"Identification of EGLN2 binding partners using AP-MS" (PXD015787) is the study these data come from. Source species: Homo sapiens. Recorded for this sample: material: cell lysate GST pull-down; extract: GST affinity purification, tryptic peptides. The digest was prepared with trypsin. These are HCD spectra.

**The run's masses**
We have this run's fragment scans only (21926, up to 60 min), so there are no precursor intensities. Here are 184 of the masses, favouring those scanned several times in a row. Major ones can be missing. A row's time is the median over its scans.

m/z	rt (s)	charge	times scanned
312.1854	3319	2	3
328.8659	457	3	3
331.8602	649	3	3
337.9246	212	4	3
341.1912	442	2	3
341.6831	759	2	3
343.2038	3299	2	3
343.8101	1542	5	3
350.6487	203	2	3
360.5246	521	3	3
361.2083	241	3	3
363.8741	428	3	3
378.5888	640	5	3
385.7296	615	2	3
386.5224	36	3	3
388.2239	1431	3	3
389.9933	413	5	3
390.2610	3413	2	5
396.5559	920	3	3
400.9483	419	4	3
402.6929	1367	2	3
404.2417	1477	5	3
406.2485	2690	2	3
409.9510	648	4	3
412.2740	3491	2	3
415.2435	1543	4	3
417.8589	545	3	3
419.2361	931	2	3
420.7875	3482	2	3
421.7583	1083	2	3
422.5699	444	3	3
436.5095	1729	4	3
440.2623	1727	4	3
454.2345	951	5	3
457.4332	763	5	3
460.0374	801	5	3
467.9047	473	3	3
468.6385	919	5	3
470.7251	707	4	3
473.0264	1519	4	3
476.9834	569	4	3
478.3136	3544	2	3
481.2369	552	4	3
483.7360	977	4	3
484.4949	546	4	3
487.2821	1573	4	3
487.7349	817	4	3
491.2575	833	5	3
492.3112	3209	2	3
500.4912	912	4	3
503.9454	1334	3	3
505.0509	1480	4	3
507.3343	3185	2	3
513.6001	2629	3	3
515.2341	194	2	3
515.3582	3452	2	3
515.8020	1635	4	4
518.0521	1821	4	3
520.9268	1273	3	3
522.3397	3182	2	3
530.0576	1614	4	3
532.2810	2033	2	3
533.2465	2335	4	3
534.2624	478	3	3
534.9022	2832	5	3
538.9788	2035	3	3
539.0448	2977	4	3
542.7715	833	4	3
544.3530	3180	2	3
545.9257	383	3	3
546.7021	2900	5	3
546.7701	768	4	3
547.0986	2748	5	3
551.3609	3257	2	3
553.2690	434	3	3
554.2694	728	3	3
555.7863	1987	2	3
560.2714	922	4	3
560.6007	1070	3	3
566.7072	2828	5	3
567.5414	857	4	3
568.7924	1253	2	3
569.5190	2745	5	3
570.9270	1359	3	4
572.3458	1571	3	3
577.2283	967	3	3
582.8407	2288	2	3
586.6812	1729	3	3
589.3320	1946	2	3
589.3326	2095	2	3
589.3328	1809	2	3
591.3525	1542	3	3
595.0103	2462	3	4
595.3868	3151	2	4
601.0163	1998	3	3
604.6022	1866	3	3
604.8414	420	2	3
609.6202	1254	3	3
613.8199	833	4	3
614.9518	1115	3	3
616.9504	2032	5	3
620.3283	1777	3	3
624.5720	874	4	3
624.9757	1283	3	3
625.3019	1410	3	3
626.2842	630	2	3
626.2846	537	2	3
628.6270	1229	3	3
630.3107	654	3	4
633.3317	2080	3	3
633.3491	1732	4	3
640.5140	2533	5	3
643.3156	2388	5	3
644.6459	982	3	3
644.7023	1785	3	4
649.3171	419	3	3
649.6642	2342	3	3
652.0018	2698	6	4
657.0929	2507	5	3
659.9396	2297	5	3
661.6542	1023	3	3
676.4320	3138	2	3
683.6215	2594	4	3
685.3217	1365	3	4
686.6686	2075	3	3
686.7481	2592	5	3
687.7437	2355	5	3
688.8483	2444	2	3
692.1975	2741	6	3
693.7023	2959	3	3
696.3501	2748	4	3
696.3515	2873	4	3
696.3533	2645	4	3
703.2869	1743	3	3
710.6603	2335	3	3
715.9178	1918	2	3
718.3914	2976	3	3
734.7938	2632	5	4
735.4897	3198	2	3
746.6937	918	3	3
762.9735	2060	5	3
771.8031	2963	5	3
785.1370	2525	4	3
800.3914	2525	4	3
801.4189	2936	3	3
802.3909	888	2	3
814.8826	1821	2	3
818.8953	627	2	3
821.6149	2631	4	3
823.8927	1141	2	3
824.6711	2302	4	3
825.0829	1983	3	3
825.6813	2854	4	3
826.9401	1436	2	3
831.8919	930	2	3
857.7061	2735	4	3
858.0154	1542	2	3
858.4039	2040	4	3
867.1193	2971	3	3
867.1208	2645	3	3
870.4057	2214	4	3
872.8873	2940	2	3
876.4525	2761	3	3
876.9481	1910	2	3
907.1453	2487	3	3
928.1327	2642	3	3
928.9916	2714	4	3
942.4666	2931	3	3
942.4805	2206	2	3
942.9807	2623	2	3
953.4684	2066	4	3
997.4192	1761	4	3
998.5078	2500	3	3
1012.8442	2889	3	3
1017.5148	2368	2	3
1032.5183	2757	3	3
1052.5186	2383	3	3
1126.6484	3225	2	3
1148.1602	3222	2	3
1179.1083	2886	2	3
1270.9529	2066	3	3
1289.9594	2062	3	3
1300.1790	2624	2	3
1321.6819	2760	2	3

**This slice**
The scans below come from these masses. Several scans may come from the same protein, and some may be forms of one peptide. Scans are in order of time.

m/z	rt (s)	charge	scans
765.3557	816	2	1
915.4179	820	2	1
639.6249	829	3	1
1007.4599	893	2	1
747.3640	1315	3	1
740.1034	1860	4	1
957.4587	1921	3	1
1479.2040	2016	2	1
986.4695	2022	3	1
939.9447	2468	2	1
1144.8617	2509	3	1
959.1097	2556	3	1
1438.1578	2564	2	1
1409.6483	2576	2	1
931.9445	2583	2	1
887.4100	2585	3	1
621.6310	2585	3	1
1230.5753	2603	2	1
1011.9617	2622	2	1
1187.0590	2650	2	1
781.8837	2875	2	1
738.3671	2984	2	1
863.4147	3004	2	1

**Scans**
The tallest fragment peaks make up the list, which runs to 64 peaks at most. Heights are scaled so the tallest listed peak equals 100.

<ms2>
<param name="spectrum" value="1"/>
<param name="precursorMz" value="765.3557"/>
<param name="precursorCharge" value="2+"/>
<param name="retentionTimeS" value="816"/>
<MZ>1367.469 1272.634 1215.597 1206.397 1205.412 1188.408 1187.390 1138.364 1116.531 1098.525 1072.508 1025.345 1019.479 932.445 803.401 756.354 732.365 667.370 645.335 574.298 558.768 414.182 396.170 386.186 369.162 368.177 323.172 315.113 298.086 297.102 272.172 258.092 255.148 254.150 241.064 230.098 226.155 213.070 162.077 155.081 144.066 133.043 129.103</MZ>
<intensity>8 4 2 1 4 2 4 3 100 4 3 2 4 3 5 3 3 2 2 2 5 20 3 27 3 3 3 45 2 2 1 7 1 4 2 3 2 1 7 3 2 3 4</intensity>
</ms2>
Peak identities:
272.172: y2
574.298: y6
645.335: y7
732.365: y8
803.401: y9
932.445: y10
1019.479: y11
1116.531: y12
558.768: y12++
1215.597: y13
1272.634: y14
258.092: b2
315.113: b3
414.182: b4
255.148: y2-NH3
1098.525: y12-H2O
297.102: b3-H2O
396.170: b4-H2O
133.043: a1
230.098: a2
386.186: a4
756.354: p-H2O++
155.081: int(PG)
254.150: int(PGV)
Suggested sequence: C(+57.02)PGVPSEASAGSGTPR [secure, 99%]

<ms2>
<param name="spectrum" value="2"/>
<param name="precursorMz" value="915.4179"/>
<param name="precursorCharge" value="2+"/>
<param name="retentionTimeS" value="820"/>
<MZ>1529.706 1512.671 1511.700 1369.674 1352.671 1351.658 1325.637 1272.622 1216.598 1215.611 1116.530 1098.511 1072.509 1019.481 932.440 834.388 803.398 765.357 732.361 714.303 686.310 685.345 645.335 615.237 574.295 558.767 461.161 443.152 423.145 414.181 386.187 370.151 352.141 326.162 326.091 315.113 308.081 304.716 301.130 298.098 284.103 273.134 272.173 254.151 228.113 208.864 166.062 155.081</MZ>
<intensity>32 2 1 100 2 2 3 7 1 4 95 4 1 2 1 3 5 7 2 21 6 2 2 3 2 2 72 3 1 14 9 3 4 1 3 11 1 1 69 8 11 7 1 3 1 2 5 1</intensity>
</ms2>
Against scan 1, the neutral mass is about 300.12 Da heavier. Shared peaks include scan 1's y7, y8, y9, y10, y11, y12, y12++ and y14. Shifted by that mass: that scan's b3 to 615.237 (b5 here), b4 to 714.303 (b6 here).
Peak identities:
272.173: y2
574.295: y6
645.335: y7
732.361: y8
803.398: y9
932.440: y10
1019.481: y11
1116.530: y12
558.767: y12++
1272.622: y14
1369.674: y15
685.345: y15++
1529.706: y16
765.357: y16++
301.130: b2
461.161: b3
615.237: b5
714.303: b6
1098.511: y12-H2O
1351.658: y15-H2O
1511.700: y16-H2O
1512.671: y16-NH3
443.152: b3-H2O
273.134: a2
686.310: a6
155.081: int(PG)
254.151: int(PGV)
298.098: int(HC(+57.02))
315.113: int(C(+57.02)PG)
414.181: int(C(+57.02)PGV)
1352.671: y15-H2O isotope
Suggested sequence: YHC(+57.02)PGVPSEASAGSGTPR [secure, 99%]

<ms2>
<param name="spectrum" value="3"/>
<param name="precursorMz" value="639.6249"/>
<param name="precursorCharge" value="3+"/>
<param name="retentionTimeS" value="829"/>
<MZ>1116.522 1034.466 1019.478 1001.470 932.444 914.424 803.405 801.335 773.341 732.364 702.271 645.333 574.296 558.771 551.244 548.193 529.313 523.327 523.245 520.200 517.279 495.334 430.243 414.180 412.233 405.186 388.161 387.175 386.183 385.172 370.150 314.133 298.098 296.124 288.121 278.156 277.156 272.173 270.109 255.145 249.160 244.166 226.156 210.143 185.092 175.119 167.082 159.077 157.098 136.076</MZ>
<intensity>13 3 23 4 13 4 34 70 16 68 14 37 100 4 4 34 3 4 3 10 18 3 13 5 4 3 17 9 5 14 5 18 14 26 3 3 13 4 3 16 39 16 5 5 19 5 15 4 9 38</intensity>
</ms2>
Against scan 2, this peptide measures about 87.03 Da heavier. Recurring here: that scan's y6, y7, y8, y9, y10, y11, y12 and y12++. Shifted by that mass: that scan's b2 to 388.161 (b3 here), b3 to 548.193 (b4 here), b5 to 702.271 (b6 here), b6 to 801.335 (b7 here).
Peak identities:
175.119: y1
272.173: y2
430.243: y4
517.279: y5
574.296: y6
645.333: y7
732.364: y8
803.405: y9
932.444: y10
1019.478: y11
1116.522: y12
558.771: y12++
388.161: b3
548.193: b4
702.271: b6
801.335: b7
255.145: y2-NH3
412.233: y4-H2O
914.424: y10-H2O
1001.470: y11-H2O
370.150: b3-H2O
520.200: a4
773.341: a7
157.098: int(GV)
159.077: int(AS)
167.082: int(PS-H2O)
185.092: int(PS)
270.109: int(SEA-H2O)
288.121: int(SEA)
296.124: int(PSE-H2O)
298.098: int(HC(+57.02))
314.133: int(PSE)
385.172: int(PSEA)
414.180: int(C(+57.02)PGV)
136.076: Imm-Y
Suggested sequence: SYHC(+57.02)PGVPSEASAGSGTPR [secure, 99%]

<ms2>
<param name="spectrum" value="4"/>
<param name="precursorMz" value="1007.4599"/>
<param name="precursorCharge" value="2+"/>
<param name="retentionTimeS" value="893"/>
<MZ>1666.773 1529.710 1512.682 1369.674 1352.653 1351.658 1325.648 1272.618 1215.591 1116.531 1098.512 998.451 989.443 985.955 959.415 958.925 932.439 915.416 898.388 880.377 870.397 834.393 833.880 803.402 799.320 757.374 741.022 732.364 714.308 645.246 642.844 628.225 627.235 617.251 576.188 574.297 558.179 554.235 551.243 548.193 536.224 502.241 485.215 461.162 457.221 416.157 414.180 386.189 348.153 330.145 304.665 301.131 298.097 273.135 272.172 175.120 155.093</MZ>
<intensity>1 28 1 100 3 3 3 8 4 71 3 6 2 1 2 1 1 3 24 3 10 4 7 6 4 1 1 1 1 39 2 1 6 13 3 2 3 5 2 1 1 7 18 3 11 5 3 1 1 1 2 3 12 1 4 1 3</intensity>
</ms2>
Against scan 3, this peptide measures about 97.05 Da heavier. Shared peaks include scan 3's y1, y2, y6, y8, y9, y10 and y12. Shifted by that mass: scan 3's b3 to 485.215 (b4 here), b4 to 645.246 (b5 here), b6 to 799.320 (b7 here), b7 to 898.388 (b8 here).
Peak identities:
175.120: y1
272.172: y2
574.297: y6
732.364: y8
803.402: y9
932.439: y10
1116.531: y12
1215.591: y13
1272.618: y14
1369.674: y15
1529.710: y16
1666.773: y17
833.880: y17++
915.416: y18++
958.925: y19++
348.153: b3
485.215: b4
645.246: b5
799.320: b7
898.388: b8
1098.512: y12-H2O
1351.658: y15-H2O
1352.653: y15-NH3
1512.682: y16-NH3
330.145: b3-H2O
627.235: b5-H2O
880.377: b8-H2O
457.221: a4
617.251: a5
870.397: a8
998.451: p-H2O++
273.135: int(YH-CO)
298.097: int(HC(+57.02))
301.131: int(YH)
414.180: int(C(+57.02)PGV)
461.162: int(YHC(+57.02))
548.193: int(SYHC(+57.02))
Suggested sequence: PSYHC(+57.02)PGVPSEASAGSGTPR [secure, 99%]

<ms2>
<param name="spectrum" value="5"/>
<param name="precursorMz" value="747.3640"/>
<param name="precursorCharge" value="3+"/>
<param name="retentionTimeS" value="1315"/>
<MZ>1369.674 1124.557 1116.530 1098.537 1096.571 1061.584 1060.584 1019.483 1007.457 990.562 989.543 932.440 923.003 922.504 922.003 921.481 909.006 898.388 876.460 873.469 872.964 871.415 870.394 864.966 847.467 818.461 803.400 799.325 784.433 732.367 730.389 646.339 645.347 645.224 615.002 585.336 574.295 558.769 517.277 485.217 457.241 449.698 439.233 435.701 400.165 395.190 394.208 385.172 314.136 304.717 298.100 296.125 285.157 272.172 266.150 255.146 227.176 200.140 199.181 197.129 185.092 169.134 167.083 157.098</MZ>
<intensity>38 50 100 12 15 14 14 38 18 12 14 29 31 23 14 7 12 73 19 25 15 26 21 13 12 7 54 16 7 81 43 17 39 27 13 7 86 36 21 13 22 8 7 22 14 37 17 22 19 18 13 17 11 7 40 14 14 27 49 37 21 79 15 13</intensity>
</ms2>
Against scan 4, the neutral mass is about 226.16 Da heavier. The peaks in common include scan 4's y2, y6, y8, y9, y10, y12 and y15. Shifted by that mass: that scan's b5 to 871.415 (b7 here), b8 to 1124.557 (b10 here).
Peak identities:
272.172: y2
517.277: y5
574.295: y6
732.367: y8
803.400: y9
932.440: y10
1019.483: y11
1116.530: y12
558.769: y12++
1369.674: y15
1007.457: y20++
227.176: b2
871.415: b7
1124.557: b10
255.146: y2-NH3
199.181: a2
157.098: int(GV)
167.083: int(PS-H2O)
169.134: int(VP-CO)
185.092: int(PS)
197.129: int(VP)
296.125: int(PSE-H2O)
298.100: int(HC(+57.02))
314.136: int(PSE)
385.172: int(PSEA)
485.217: int(PSYH)
Suggested sequence: LLPSYHC(+57.02)PGVPSEASAGSGTPR [probable, 90%]

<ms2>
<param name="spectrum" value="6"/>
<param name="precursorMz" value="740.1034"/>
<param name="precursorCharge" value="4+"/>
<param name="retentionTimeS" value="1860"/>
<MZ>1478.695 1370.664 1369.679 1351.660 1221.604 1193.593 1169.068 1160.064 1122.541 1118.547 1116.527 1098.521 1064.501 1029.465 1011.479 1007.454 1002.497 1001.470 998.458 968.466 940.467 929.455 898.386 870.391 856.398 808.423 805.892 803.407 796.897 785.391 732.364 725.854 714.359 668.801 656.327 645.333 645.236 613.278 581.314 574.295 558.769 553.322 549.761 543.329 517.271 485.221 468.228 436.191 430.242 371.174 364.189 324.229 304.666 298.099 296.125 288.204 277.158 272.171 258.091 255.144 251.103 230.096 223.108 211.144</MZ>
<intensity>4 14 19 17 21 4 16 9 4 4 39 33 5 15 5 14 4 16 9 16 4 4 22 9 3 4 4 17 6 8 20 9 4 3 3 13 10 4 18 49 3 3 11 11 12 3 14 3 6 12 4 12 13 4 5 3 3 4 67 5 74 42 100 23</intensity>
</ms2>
Relative to scan 5, the neutral mass is about 717.31 Da heavier. Recurring here: that scan's y5, y6, y8, y9, y12, y12++, y15 and y20++.
Peak identities:
272.171: y2
430.242: y4
517.271: y5
574.295: y6
645.333: y7
732.364: y8
803.407: y9
1116.527: y12
558.769: y12++
1369.679: y15
1007.454: y20++
1169.068: y23++
251.103: b2
364.189: b3
255.144: y2-NH3
714.359: y8-H2O
785.391: y9-H2O
1001.470: y11-H2O
1098.521: y12-H2O
549.761: y12-H2O++
1351.660: y15-H2O
998.458: y20-H2O++
1160.064: y23-H2O++
223.108: a2
211.144: int(LP)
230.096: int(PC(+57.02)-CO)
258.091: int(PC(+57.02))
298.099: int(HC(+57.02))
324.229: int(PLL)
371.174: int(LPC(+57.02))
468.228: int(LPC(+57.02)P)
581.314: int(PC(+57.02)PLL)
Suggested sequence: SYLPC(+57.02)PLLPSYHC(+57.02)PGVPSEASAGSGTPR [probable, 90%]

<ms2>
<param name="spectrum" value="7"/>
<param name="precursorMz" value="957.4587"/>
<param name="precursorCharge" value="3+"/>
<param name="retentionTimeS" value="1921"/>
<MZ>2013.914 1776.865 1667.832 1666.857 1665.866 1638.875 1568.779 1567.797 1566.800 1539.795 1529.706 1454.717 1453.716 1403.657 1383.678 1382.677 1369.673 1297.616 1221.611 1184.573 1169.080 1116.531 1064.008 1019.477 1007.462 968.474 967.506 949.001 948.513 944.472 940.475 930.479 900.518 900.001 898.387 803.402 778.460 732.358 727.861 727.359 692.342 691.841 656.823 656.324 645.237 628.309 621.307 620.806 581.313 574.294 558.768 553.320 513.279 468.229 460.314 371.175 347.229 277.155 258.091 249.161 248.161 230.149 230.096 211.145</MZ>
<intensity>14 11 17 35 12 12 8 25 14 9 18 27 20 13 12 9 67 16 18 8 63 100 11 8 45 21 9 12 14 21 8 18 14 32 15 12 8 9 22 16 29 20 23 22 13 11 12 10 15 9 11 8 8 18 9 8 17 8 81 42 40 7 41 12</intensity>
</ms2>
Relative to scan 6, the neutral mass is about 87.03 Da lighter. The peaks in common include that scan's y6, y8, y9, y12, y12++, y15, y20++ and y23++. Shifted by that mass: that scan's b3 to 277.155 (b2 here).
Peak identities:
574.294: y6
732.358: y8
803.402: y9
1019.477: y11
1116.531: y12
558.768: y12++
1369.673: y15
1529.706: y16
2013.914: y20
1007.462: y20++
1064.008: y21++
1169.080: y23++
1297.616: y25++
277.155: b2
628.309: y7-NH3
249.161: a2
371.175: int(LPC(+57.02))
468.229: int(LPC(+57.02)P)
581.313: int(PC(+57.02)PLL)
Suggested sequence: YLPC(+57.02)PLLPSYHC(+57.02)PGVPSEASAGSGTPR [probable, 90%]

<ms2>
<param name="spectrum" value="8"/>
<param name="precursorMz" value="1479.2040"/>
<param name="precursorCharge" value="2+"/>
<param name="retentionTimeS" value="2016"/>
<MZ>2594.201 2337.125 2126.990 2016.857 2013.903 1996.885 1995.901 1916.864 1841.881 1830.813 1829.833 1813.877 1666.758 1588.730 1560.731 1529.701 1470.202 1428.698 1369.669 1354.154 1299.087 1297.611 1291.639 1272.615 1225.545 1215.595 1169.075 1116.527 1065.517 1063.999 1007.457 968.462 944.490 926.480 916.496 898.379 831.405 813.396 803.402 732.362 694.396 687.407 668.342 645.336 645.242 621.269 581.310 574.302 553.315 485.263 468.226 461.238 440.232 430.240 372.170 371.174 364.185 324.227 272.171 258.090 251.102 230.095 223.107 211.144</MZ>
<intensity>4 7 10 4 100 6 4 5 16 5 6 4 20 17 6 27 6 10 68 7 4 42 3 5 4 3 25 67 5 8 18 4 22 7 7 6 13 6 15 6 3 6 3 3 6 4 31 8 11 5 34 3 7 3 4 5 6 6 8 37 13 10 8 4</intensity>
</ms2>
Same neutral mass as scan 6, in a different charge state, but 3 min later. Recurring here: that scan's y4, y7, y8, y9, y12, y15, y20++ and y23++.
Peak identities:
272.171: y2
430.240: y4
645.336: y7
732.362: y8
803.402: y9
1116.527: y12
1215.595: y13
1272.615: y14
1369.669: y15
1529.701: y16
1666.758: y17
1829.833: y18
1916.864: y19
2013.903: y20
1007.457: y20++
2126.990: y21
1063.999: y21++
2337.125: y23
1169.075: y23++
2594.201: y25
1297.611: y25++
1354.154: y26++
251.102: b2
364.185: b3
461.238: b4
621.269: b5
831.405: b7
944.490: b8
1291.639: b11
1428.698: b12
1588.730: b13
1841.881: b16
1995.901: y20-H2O
1996.885: y20-NH3
813.396: b7-H2O
926.480: b8-H2O
223.107: a2
916.496: a8
1560.731: a13
1813.877: a16
1470.202: p-H2O++
211.144: int(LP)
230.095: int(PC(+57.02)-CO)
258.090: int(PC(+57.02))
324.227: int(PLL)
371.174: int(LPC(+57.02))
468.226: int(LPC(+57.02)P)
581.310: int(PC(+57.02)PLL)
645.242: int(PSYHC(+57.02))
Suggested sequence: SYLPC(+57.02)PLLPSYHC(+57.02)PGVPSEASAGSGTPR [secure, 99%]

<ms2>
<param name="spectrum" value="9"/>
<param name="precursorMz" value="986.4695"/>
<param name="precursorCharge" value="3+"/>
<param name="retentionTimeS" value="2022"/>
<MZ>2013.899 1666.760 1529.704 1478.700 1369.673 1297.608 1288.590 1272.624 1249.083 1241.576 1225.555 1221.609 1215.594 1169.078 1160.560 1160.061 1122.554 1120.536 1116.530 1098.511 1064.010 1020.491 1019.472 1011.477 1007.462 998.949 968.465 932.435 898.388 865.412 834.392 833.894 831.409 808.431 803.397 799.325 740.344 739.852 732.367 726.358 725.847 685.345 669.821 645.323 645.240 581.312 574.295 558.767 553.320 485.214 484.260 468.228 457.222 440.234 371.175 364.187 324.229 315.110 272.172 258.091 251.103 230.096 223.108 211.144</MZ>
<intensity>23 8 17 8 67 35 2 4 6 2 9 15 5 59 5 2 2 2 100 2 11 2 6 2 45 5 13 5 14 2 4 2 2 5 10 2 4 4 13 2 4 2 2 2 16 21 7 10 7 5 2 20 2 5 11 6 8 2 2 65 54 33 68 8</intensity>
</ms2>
The same neutral mass as scan 6, in a different charge state, but 3 min later. The peaks in common include scan 6's y7, y8, y9, y12, y12++, y15, y20++ and y23++.
Peak identities:
272.172: y2
574.295: y6
645.323: y7
732.367: y8
803.397: y9
932.435: y10
1019.472: y11
1116.530: y12
558.767: y12++
1215.594: y13
1272.624: y14
1369.673: y15
685.345: y15++
1529.704: y16
1666.760: y17
833.894: y17++
2013.899: y20
1007.462: y20++
1064.010: y21++
1120.536: y22++
1169.078: y23++
1249.083: y24++
1297.608: y25++
865.412: y25+++
251.103: b2
364.187: b3
831.409: b7
1098.511: y12-H2O
998.949: y20-NH3++
1160.061: y23-H2O++
1160.560: y23-NH3++
1288.590: y25-H2O++
834.392: b14-H2O++
223.108: a2
211.144: int(LP)
230.096: int(PC(+57.02)-CO)
258.091: int(PC(+57.02))
315.110: int(C(+57.02)PG)
324.229: int(PLL)
371.175: int(LPC(+57.02))
468.228: int(LPC(+57.02)P)
484.260: int(C(+57.02)PLL)
485.214: int(PSYH)
581.312: int(PC(+57.02)PLL)
Suggested sequence: SYLPC(+57.02)PLLPSYHC(+57.02)PGVPSEASAGSGTPR [secure, 99%]

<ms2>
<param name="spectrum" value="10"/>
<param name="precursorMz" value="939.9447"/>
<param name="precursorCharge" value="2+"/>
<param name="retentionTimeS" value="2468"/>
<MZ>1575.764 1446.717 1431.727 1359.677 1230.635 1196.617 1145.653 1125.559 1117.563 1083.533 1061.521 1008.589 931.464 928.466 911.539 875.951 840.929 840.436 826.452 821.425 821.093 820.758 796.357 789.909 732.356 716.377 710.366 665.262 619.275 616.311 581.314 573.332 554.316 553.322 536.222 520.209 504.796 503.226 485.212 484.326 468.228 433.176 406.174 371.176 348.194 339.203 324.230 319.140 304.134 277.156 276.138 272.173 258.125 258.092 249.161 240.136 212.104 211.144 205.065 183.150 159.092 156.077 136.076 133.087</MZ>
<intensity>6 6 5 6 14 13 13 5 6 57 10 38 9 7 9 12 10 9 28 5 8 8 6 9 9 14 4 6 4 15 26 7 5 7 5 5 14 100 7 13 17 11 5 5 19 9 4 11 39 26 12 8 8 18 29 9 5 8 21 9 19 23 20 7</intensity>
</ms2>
Peak identities:
156.077: y1
319.140: y2
406.174: y3
503.226: y4
616.311: y5
826.452: y7
1083.533: y9
1196.617: y10
1359.677: y11
1446.717: y12
1575.764: y13
205.065: b2
304.134: b3
433.176: b4
520.209: b5
796.357: b7
485.212: y4-H2O
240.136: b3-CH4SO
619.275: b6-CH4SO
665.262: b6-H2O
732.356: b7-CH4SO
276.138: a3
183.150: int(LP-CO)
211.144: int(LP)
249.161: int(YL-CO)
258.092: int(PC(+57.02))
277.156: int(YL)
324.230: int(PLL)
371.176: int(LPC(+57.02))
468.228: int(LPC(+57.02)P)
581.314: int(PC(+57.02)PLL)
136.076: Imm-Y
Suggested sequence: M(+15.99)GVESYLPC(+57.02)PLLPSYH [secure, 99%]

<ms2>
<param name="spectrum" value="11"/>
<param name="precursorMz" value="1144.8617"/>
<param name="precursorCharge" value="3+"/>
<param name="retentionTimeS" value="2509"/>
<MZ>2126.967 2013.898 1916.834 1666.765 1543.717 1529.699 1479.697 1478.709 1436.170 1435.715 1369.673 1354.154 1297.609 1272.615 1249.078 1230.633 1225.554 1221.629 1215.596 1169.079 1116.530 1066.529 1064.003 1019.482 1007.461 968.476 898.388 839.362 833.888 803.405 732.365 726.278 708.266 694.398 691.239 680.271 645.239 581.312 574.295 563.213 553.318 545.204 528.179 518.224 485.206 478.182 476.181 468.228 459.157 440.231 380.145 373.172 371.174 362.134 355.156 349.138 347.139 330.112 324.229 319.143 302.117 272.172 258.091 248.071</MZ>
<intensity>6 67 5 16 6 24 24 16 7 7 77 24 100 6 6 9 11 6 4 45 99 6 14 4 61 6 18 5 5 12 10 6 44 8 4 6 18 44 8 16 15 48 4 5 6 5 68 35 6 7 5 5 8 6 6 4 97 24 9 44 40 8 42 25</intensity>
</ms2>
Relative to scan 8, the neutral mass is about 475.17 Da heavier. Recurring here: scan 8's y16, y17, y20, y20++, y21++, y23++, y25++ and y26++. Shifted by that mass: scan 8's b2 to 726.278 (b6 here), b3 to 839.362 (b7 here).
Peak identities:
272.172: y2
574.295: y6
732.365: y8
803.405: y9
1019.482: y11
1116.530: y12
1215.596: y13
1272.615: y14
1369.673: y15
1529.699: y16
1666.765: y17
833.888: y17++
2013.898: y20
1007.461: y20++
1064.003: y21++
1169.079: y23++
1249.078: y24++
1297.609: y25++
1354.154: y26++
1543.717: y29++
248.071: b2
347.139: b3
476.181: b4
563.213: b5
726.278: b6
839.362: b7
545.204: b5-H2O
708.266: b6-H2O
319.143: a3
258.091: int(PC(+57.02))
324.229: int(PLL)
362.134: int(ESY-H2O)
371.174: int(LPC(+57.02))
373.172: int(GVES)
380.145: int(ESY)
468.228: int(LPC(+57.02)P)
581.312: int(PC(+57.02)PLL)
Suggested sequence: (+43.01)-M(+15.99)GVESYLPC(+57.02)PLLPSYHC(+57.02)PGVPSEASAGSGTPR [probable, 90%]

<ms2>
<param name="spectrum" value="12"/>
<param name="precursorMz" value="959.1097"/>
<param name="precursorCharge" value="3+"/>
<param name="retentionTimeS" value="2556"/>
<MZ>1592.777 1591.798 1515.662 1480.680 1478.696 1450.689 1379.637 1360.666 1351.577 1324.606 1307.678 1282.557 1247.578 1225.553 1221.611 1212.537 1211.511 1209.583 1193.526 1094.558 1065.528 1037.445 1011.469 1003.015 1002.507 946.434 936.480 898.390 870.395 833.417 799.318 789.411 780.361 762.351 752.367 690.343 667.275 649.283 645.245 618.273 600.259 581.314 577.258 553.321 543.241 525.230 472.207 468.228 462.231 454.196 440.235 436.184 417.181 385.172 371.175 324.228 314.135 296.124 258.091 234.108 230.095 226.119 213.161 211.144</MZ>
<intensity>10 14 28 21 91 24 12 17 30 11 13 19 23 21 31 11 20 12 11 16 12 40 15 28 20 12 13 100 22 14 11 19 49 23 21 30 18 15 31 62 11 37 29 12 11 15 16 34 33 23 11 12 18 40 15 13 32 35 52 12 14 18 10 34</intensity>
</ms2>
Peak identities:
234.108: y3
618.273: y7
1515.662: y15
417.181: b4
667.275: b6
780.361: b7
1037.445: b9
1247.578: b11
1360.666: b12
600.259: y7-H2O
762.351: b7-H2O
752.367: a7
Suggested sequence: MGVESYLPC(+57.02)PLLPSYHC(+57.02)PGVPSEASAG [probable, 90%]

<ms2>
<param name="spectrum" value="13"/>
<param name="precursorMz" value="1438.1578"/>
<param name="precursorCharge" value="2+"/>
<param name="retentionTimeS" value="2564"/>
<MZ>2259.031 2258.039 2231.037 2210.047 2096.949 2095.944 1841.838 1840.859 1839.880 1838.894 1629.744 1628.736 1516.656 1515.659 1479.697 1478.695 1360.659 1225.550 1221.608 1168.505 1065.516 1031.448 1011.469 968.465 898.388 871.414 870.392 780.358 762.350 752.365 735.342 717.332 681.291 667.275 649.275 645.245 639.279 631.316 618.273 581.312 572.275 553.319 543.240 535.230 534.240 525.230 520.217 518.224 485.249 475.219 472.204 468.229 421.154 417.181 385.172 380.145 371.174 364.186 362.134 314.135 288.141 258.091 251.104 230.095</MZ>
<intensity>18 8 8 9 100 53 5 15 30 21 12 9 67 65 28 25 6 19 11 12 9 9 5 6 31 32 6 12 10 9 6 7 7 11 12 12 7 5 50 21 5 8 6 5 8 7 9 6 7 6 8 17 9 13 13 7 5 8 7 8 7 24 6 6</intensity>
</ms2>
The same neutral mass as scan 12, at another charge and at about the same time. Recurring here: scan 12's b4, b6, b7, b12, y7 and y15.
Peak identities:
618.273: y7
717.332: y8
871.414: y10
1031.448: y11
1168.505: y12
1515.659: y15
1628.736: y16
1838.894: y18
2095.944: y20
288.141: b3
417.181: b4
667.275: b6
780.358: b7
1360.659: b12
2258.039: b20
762.350: b7-H2O
639.279: a6
752.365: a7
314.135: int(PSE)
362.134: int(ESY-H2O)
364.186: int(SYL)
371.174: int(LPC(+57.02))
380.145: int(ESY)
385.172: int(PSEA)
468.229: int(LPC(+57.02)P)
472.204: int(PSEAS)
534.240: int(YLPC(+57.02))
543.240: int(PSEASA)
581.312: int(PC(+57.02)PLL)
645.245: int(PSYHC(+57.02))
1516.656: y15 isotope
1629.744: y16 isotope
2096.949: y20 isotope
2259.031: b20 isotope
Suggested sequence: MGVESYLPC(+57.02)PLLPSYHC(+57.02)PGVPSEASAG [probable, 90%]

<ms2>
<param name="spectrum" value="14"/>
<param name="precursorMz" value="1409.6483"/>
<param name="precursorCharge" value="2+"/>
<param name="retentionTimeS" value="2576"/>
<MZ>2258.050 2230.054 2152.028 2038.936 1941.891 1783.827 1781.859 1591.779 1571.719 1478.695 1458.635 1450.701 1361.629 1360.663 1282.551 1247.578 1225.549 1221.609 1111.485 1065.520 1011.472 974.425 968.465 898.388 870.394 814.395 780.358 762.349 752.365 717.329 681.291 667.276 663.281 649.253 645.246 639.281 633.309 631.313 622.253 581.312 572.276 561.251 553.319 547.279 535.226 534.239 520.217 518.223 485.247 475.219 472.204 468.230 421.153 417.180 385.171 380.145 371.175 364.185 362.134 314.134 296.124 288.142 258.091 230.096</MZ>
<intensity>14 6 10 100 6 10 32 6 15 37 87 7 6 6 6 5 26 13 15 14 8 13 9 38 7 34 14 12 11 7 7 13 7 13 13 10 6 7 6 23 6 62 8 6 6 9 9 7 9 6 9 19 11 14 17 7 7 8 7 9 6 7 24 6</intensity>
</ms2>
Compared with scan 13, this peptide measures about 57.02 Da lighter. The peaks in common include scan 13's b3, b4, b6, b7, b12 and b20. Shifted by that mass: scan 13's y7 to 561.251 (y6 here), y10 to 814.395 (y9 here), y11 to 974.425 (y10 here), y12 to 1111.485 (y11 here), y15 to 1458.635 (y14 here).
Peak identities:
561.251: y6
814.395: y9
974.425: y10
1111.485: y11
681.291: y13++
1458.635: y14
1571.719: y15
1781.859: y17
1941.891: y18
2038.936: y19
2152.028: y20
288.142: b3
417.180: b4
667.276: b6
780.358: b7
1247.578: b11
1360.663: b12
2258.050: b20
762.349: b7-H2O
639.281: a6
752.365: a7
2230.054: a20
230.096: int(PC(+57.02)-CO)
258.091: int(PC(+57.02))
296.124: int(PSE-H2O)
314.134: int(PSE)
362.134: int(ESY-H2O)
364.185: int(SYL)
371.175: int(LPC(+57.02))
380.145: int(ESY)
385.171: int(PSEA)
468.230: int(LPC(+57.02)P)
472.204: int(PSEAS)
534.239: int(YLPC(+57.02))
581.312: int(PC(+57.02)PLL)
645.246: int(PSYHC(+57.02))
Suggested sequence: MGVESYLPC(+57.02)PLLPSYHC(+57.02)PGVPSEASA [secure, 99%]

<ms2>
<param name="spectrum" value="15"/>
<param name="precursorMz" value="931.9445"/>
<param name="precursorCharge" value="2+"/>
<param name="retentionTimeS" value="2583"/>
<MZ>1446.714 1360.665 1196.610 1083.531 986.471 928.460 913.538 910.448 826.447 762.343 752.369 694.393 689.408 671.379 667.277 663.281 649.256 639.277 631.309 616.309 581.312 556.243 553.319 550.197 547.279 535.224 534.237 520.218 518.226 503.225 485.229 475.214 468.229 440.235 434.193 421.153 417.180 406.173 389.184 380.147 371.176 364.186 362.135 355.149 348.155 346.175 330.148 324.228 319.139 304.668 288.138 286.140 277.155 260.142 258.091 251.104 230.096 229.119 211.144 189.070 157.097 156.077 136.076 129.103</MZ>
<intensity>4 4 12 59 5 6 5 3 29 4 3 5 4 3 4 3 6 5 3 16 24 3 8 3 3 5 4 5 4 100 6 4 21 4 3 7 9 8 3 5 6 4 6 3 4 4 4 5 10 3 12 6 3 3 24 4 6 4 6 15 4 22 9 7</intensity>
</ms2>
Compared with scan 10, this peptide measures about 16.00 Da lighter. The peaks in common include scan 10's y2, y3, y4, y5, y7, y9, y10 and y12. Moved by the same mass: scan 10's b2 to 189.070, b3 to 288.138, b4 to 417.180.
Peak identities:
156.077: y1
319.139: y2
406.173: y3
503.225: y4
616.309: y5
826.447: y7
986.471: y8
1083.531: y9
1196.610: y10
1446.714: y12
189.070: b2
288.138: b3
417.180: b4
667.277: b6
1360.665: b12
762.343: b7-H2O
260.142: a3
389.184: a4
639.277: a6
129.103: int(GV-CO)
157.097: int(GV)
211.144: int(LP)
229.119: int(VE)
230.096: int(PC(+57.02)-CO)
251.104: int(SY)
258.091: int(PC(+57.02))
277.155: int(YL)
286.140: int(GVE)
324.228: int(PLL)
330.148: int(PSY-H2O)
346.175: int(SYL-H2O)
348.155: int(PSY)
362.135: int(ESY-H2O)
364.186: int(SYL)
371.176: int(LPC(+57.02))
380.147: int(ESY)
468.229: int(LPC(+57.02)P)
534.237: int(YLPC(+57.02))
581.312: int(PC(+57.02)PLL)
671.379: int(PLLPSY)
136.076: Imm-Y
Suggested sequence: MGVESYLPC(+57.02)PLLPSYH [secure, 99%]

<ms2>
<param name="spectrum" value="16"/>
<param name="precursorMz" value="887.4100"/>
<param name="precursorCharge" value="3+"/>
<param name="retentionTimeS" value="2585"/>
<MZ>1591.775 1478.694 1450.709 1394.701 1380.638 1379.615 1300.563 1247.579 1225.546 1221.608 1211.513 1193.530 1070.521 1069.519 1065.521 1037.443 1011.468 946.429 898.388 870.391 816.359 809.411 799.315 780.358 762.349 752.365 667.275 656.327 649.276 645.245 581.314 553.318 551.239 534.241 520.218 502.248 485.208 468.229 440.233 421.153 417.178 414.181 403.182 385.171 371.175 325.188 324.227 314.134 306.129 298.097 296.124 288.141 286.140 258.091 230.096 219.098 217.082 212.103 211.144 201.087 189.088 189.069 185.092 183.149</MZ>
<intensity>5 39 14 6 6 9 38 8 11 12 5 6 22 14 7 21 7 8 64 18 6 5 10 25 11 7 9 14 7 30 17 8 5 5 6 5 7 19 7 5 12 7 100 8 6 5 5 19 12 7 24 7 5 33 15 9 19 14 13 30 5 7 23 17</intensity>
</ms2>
Compared with scan 14, this peptide measures about 158.07 Da lighter. Shared peaks include scan 14's b3, b4, b6, b7 and b11. Moved by the same mass: that scan's y6 to 403.182 (y4 here), y9 to 656.327 (y7 here), y10 to 816.359 (y8 here), y14 to 1300.563 (y12 here).
Peak identities:
219.098: y2
306.129: y3
403.182: y4
502.248: y5
656.327: y7
816.359: y8
1300.563: y12
189.069: b2
288.141: b3
417.178: b4
667.275: b6
780.358: b7
1037.443: b9
1247.579: b11
201.087: y2-H2O
385.171: y4-H2O
762.349: b7-H2O
752.365: a7
286.140: int(GVE)
296.124: int(PSE-H2O)
314.134: int(PSE)
324.227: int(PLL)
371.175: int(LPC(+57.02))
414.181: int(C(+57.02)PGV)
468.229: int(LPC(+57.02)P)
534.241: int(YLPC(+57.02))
581.314: int(PC(+57.02)PLL)
645.245: int(PSYHC(+57.02))
Suggested sequence: MGVESYLPC(+57.02)PLLPSYHC(+57.02)PGVPSEA [secure, 99%]

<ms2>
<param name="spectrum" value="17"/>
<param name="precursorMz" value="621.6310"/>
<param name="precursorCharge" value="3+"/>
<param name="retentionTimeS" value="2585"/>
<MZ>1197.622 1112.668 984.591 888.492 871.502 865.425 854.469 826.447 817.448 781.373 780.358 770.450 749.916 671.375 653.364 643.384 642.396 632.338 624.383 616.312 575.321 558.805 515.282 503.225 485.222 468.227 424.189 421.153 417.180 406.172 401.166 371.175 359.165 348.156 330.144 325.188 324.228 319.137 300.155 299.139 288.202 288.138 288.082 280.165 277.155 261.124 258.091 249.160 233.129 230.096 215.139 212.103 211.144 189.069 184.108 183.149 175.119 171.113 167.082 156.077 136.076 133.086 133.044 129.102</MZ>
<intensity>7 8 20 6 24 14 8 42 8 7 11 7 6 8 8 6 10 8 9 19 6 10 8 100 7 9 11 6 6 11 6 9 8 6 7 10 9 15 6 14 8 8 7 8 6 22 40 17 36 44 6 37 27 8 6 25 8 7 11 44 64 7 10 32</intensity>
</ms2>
Same neutral mass as scan 15, at another charge and at about the same time. The peaks in common include that scan's b3, b4, y1, y2, y3, y4, y5 and y7.
Peak identities:
156.077: y1
319.137: y2
406.172: y3
503.225: y4
616.312: y5
826.447: y7
189.069: b2
288.138: b3
417.180: b4
780.358: b7
324.228: int(PLL)
330.144: int(PSY-H2O)
348.156: int(PSY)
371.175: int(LPC(+57.02))
468.227: int(LPC(+57.02)P)
671.375: int(PLLPSY)
133.044: Imm-C(cam)
136.076: Imm-Y
Suggested sequence: MGVESYLPC(+57.02)PLLPSYH [secure, 99%]

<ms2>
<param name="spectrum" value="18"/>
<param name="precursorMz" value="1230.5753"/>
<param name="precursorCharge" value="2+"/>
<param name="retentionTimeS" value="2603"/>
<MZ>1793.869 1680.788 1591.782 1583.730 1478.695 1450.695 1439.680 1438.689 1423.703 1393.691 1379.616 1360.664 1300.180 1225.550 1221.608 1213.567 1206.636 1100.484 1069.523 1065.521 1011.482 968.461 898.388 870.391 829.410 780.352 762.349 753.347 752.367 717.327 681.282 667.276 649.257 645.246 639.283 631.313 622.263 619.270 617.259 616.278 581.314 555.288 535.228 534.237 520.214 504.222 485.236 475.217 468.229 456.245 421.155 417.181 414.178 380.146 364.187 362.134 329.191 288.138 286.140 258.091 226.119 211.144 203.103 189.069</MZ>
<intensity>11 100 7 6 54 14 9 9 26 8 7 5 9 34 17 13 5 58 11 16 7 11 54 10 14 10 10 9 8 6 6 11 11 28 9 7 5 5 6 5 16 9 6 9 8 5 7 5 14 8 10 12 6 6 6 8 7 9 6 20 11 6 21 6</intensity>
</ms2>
Relative to scan 16, the neutral mass is about 200.07 Da lighter. Recurring here: that scan's b2, b3, b4 and b6. Moved by the same mass: scan 16's y7 to 456.245 (y5 here), y8 to 616.278 (y6 here), y12 to 1100.484 (y10 here).
Peak identities:
203.103: y2
456.245: y5
616.278: y6
1100.484: y10
1213.567: y11
1423.703: y13
1583.730: y14
1680.788: y15
1793.869: y16
189.069: b2
288.138: b3
417.181: b4
667.276: b6
1360.664: b12
898.388: y8-H2O
762.349: b7-H2O
639.283: a6
211.144: int(LP)
258.091: int(PC(+57.02))
286.140: int(GVE)
362.134: int(ESY-H2O)
364.187: int(SYL)
380.146: int(ESY)
414.178: int(C(+57.02)PGV)
468.229: int(LPC(+57.02)P)
534.237: int(YLPC(+57.02))
581.314: int(PC(+57.02)PLL)
645.246: int(PSYHC(+57.02))
Suggested sequence: MGVESYLPC(+57.02)PLLPSYHC(+57.02)PGVPS [secure, 99%]

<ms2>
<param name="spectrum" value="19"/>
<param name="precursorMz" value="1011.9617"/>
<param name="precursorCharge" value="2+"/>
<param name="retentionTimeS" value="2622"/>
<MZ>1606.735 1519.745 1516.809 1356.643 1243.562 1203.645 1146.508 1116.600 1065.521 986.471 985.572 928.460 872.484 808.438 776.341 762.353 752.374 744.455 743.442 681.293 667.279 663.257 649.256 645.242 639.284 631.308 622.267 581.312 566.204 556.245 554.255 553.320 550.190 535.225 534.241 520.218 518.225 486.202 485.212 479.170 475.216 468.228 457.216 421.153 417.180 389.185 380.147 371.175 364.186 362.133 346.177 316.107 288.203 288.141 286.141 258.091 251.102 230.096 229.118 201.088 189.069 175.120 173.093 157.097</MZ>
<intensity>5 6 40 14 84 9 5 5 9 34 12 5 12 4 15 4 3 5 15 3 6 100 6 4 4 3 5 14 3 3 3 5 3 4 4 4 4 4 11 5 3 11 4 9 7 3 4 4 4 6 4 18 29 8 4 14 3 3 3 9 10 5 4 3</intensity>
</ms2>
Compared with scan 15, the neutral mass is about 160.03 Da heavier. Recurring here: that scan's b2, b3, b4 and b6. Moved by the same mass: scan 15's y1 to 316.107 (y2 here), y2 to 479.170 (y3 here), y3 to 566.204 (y4 here), y4 to 663.257 (y5 here), y5 to 776.341 (y6 here).
Peak identities:
316.107: y2
479.170: y3
566.204: y4
663.257: y5
776.341: y6
986.471: y8
1146.508: y9
1243.562: y10
1356.643: y11
1606.735: y13
189.069: b2
288.141: b3
417.180: b4
667.279: b6
645.242: y5-H2O
486.202: b5-H2O
762.353: b7-H2O
389.185: a4
639.284: a6
157.097: int(GV)
229.118: int(VE)
230.096: int(PC(+57.02)-CO)
251.102: int(SY)
258.091: int(PC(+57.02))
286.141: int(GVE)
346.177: int(SYL-H2O)
362.133: int(ESY-H2O)
364.186: int(SYL)
371.175: int(LPC(+57.02))
380.147: int(ESY)
468.228: int(LPC(+57.02)P)
485.212: int(PSYH)
534.241: int(YLPC(+57.02))
581.312: int(PC(+57.02)PLL)
Suggested sequence: MGVESYLPC(+57.02)PLLPSYHC(+57.02) [secure, 99%]

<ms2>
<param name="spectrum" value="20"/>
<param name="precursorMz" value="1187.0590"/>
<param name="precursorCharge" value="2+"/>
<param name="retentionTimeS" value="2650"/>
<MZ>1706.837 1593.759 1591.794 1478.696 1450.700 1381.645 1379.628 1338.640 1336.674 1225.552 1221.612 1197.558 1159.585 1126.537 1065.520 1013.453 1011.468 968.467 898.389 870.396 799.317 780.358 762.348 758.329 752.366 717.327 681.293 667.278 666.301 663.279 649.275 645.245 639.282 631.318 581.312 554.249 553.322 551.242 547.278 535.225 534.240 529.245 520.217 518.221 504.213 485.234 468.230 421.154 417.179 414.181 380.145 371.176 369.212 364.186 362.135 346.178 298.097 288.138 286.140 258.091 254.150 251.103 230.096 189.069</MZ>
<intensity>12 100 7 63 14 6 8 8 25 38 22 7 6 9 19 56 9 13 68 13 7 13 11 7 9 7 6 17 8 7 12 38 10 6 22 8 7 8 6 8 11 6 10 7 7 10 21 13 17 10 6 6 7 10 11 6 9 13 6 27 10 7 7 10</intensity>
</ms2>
Compared with scan 18, this peptide measures about 87.03 Da lighter. Recurring here: scan 18's b2, b3, b4 and b6. Shifted by that mass: that scan's y5 to 369.212 (y4 here), y6 to 529.245 (y5 here), y10 to 1013.453 (y9 here), y11 to 1126.537 (y10 here), y13 to 1336.674 (y12 here).
Peak identities:
369.212: y4
529.245: y5
666.301: y6
1013.453: y9
1126.537: y10
1336.674: y12
1593.759: y14
1706.837: y15
189.069: b2
288.138: b3
417.179: b4
504.213: b5
667.278: b6
780.358: b7
254.150: y3-H2O
898.389: y8-H2O
1221.612: y11-H2O
1478.696: y13-H2O
762.348: b7-H2O
639.282: a6
752.366: a7
230.096: int(PC(+57.02)-CO)
251.103: int(SY)
258.091: int(PC(+57.02))
286.140: int(GVE)
298.097: int(HC(+57.02))
346.178: int(SYL-H2O)
362.135: int(ESY-H2O)
364.186: int(SYL)
371.176: int(LPC(+57.02))
380.145: int(ESY)
414.181: int(C(+57.02)PGV)
468.230: int(LPC(+57.02)P)
534.240: int(YLPC(+57.02))
581.312: int(PC(+57.02)PLL)
645.245: int(PSYHC(+57.02))
Suggested sequence: MGVESYLPC(+57.02)PLLPSYHC(+57.02)PGVP [secure, 99%]

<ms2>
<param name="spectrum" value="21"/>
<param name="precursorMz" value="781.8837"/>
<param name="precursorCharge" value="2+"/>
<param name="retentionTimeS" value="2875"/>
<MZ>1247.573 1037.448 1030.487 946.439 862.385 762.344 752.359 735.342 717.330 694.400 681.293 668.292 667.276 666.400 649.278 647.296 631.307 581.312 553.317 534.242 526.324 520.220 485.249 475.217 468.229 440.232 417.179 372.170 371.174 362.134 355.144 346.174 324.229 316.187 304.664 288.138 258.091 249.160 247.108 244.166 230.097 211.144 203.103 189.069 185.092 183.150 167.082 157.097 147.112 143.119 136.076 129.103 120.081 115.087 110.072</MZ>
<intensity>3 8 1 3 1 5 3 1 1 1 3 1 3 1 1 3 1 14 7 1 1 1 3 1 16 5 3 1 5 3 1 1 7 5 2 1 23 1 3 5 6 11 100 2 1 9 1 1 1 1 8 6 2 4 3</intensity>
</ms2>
Compared with scan 17, the neutral mass is about 300.12 Da lighter. Recurring here: scan 17's b2, b3 and b4. Shifted by that mass: scan 17's y4 to 203.103 (y2 here), y5 to 316.187 (y3 here), y7 to 526.324 (y5 here).
Peak identities:
203.103: y2
316.187: y3
526.324: y5
189.069: b2
288.138: b3
417.179: b4
667.276: b6
1037.448: b9
1247.573: b11
185.092: y2-H2O
762.344: b7-H2O
129.103: int(GV-CO)
157.097: int(GV)
183.150: int(LP-CO)
211.144: int(LP)
230.097: int(PC(+57.02)-CO)
258.091: int(PC(+57.02))
324.229: int(PLL)
355.144: int(PC(+57.02)P)
371.174: int(LPC(+57.02))
468.229: int(LPC(+57.02)P)
534.242: int(YLPC(+57.02))
581.312: int(PC(+57.02)PLL)
136.076: Imm-Y
Suggested sequence: MGVESYLPC(+57.02)PLLPS [secure, 99%]

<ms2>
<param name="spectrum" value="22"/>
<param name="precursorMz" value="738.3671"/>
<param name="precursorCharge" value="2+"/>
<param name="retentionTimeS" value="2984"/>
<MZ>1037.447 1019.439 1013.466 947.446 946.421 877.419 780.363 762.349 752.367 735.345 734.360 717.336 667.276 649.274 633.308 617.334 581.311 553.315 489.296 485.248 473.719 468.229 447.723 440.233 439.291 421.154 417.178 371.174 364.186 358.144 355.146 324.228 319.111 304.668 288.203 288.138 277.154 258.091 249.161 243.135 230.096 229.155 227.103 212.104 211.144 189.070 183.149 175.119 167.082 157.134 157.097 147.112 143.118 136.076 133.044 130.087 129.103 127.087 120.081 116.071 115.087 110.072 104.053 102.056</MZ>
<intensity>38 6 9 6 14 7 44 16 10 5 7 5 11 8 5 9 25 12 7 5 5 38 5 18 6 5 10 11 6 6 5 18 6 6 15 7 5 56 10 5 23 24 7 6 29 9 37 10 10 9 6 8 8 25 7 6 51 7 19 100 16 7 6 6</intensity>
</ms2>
Relative to scan 21, the neutral mass is about 87.03 Da lighter. Recurring here: scan 21's b2, b3, b4, b6 and b9. Moved by the same mass: that scan's y2 to 116.071 (y1 here), y3 to 229.155 (y2 here), y5 to 439.291 (y4 here).
Peak identities:
116.071: y1
229.155: y2
439.291: y4
189.070: b2
288.138: b3
417.178: b4
667.276: b6
780.363: b7
877.419: b8
1037.447: b9
211.144: y2-H2O
324.228: y3-H2O
762.349: b7-H2O
1019.439: b9-H2O
752.367: a7
355.146: int(PC(+57.02)P)
364.186: int(SYL)
371.174: int(LPC(+57.02))
468.229: int(LPC(+57.02)P)
581.311: int(PC(+57.02)PLL)
102.056: Imm-E
104.053: Imm-M
133.044: Imm-C(cam)
136.076: Imm-Y
Suggested sequence: MGVESYLPC(+57.02)PLLP [secure, 99%]

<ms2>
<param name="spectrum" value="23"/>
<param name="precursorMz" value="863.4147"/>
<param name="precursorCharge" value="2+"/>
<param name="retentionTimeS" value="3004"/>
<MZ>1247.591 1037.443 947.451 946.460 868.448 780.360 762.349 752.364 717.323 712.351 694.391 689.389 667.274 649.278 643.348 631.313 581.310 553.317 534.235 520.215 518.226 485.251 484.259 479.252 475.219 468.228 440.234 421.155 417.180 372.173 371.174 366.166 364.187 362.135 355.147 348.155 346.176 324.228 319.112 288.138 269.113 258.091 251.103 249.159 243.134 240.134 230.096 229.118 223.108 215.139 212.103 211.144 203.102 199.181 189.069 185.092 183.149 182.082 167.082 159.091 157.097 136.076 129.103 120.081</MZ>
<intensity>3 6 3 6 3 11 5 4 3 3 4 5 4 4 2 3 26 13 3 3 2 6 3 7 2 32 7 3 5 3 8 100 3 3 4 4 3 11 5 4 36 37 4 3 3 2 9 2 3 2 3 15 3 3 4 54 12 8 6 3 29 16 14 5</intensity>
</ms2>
Against scan 17, this peptide measures about 137.06 Da lighter. The peaks in common include scan 17's b2, b3, b4 and b7. Moved by the same mass: scan 17's y2 to 182.082 (y1 here), y3 to 269.113 (y2 here), y4 to 366.166 (y3 here), y5 to 479.252 (y4 here), y7 to 689.389 (y6 here).
Peak identities:
182.082: y1
269.113: y2
366.166: y3
479.252: y4
689.389: y6
189.069: b2
288.138: b3
417.180: b4
667.274: b6
780.360: b7
1037.443: b9
1247.591: b11
251.103: y2-H2O
348.155: y3-H2O
762.349: b7-H2O
752.364: a7
324.228: int(PLL)
346.176: int(SYL-H2O)
364.187: int(SYL)
371.174: int(LPC(+57.02))
468.228: int(LPC(+57.02)P)
484.259: int(C(+57.02)PLL)
534.235: int(YLPC(+57.02))
581.310: int(PC(+57.02)PLL)
136.076: Imm-Y
Suggested sequence: MGVESYLPC(+57.02)PLLPSY [secure, 99%]

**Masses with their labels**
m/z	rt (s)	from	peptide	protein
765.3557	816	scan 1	C(+57.02)PGVPSEASAGSGTPR	EGLN2
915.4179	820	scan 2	YHC(+57.02)PGVPSEASAGSGTPR	EGLN2
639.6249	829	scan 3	SYHC(+57.02)PGVPSEASAGSGTPR	EGLN2
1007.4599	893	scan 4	PSYHC(+57.02)PGVPSEASAGSGTPR	EGLN2
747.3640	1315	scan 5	LLPSYHC(+57.02)PGVPSEASAGSGTPR	EGLN2
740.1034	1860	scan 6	SYLPC(+57.02)PLLPSYHC(+57.02)PGVPSEASAGSGTPR	EGLN2
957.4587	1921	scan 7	YLPC(+57.02)PLLPSYHC(+57.02)PGVPSEASAGSGTPR	EGLN2
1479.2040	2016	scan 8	SYLPC(+57.02)PLLPSYHC(+57.02)PGVPSEASAGSGTPR	EGLN2
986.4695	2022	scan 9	SYLPC(+57.02)PLLPSYHC(+57.02)PGVPSEASAGSGTPR	EGLN2
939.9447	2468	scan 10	M(+15.99)GVESYLPC(+57.02)PLLPSYH	EGLN2
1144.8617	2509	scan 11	(+43.01)-M(+15.99)GVESYLPC(+57.02)PLLPSYHC(+57.02)PGVPSEASAGSGTPR	EGLN2
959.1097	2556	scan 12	MGVESYLPC(+57.02)PLLPSYHC(+57.02)PGVPSEASAG	EGLN2
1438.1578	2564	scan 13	MGVESYLPC(+57.02)PLLPSYHC(+57.02)PGVPSEASAG	EGLN2
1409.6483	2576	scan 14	MGVESYLPC(+57.02)PLLPSYHC(+57.02)PGVPSEASA	EGLN2
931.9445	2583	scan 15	MGVESYLPC(+57.02)PLLPSYH	EGLN2
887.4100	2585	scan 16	MGVESYLPC(+57.02)PLLPSYHC(+57.02)PGVPSEA	EGLN2
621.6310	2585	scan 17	MGVESYLPC(+57.02)PLLPSYH	EGLN2
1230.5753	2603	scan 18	MGVESYLPC(+57.02)PLLPSYHC(+57.02)PGVPS	EGLN2
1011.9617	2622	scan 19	MGVESYLPC(+57.02)PLLPSYHC(+57.02)	EGLN2
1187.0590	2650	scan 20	MGVESYLPC(+57.02)PLLPSYHC(+57.02)PGVP	EGLN2
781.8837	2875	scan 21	MGVESYLPC(+57.02)PLLPS	EGLN2
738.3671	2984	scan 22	MGVESYLPC(+57.02)PLLP	EGLN2
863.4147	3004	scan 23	MGVESYLPC(+57.02)PLLPSY	EGLN2

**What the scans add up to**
- Scans 1, 2, 3, 4, 5, 6, 7, 8, 9, 10, 11, 12, 13, 14, 15, 16, 17, 18, 19, 20, 21, 22 and 23: 18 peptides of Prolyl hydroxylase EGLN2 (EGLN2, Q96KS0). These scans cover residues 34-65 of its 407 residues.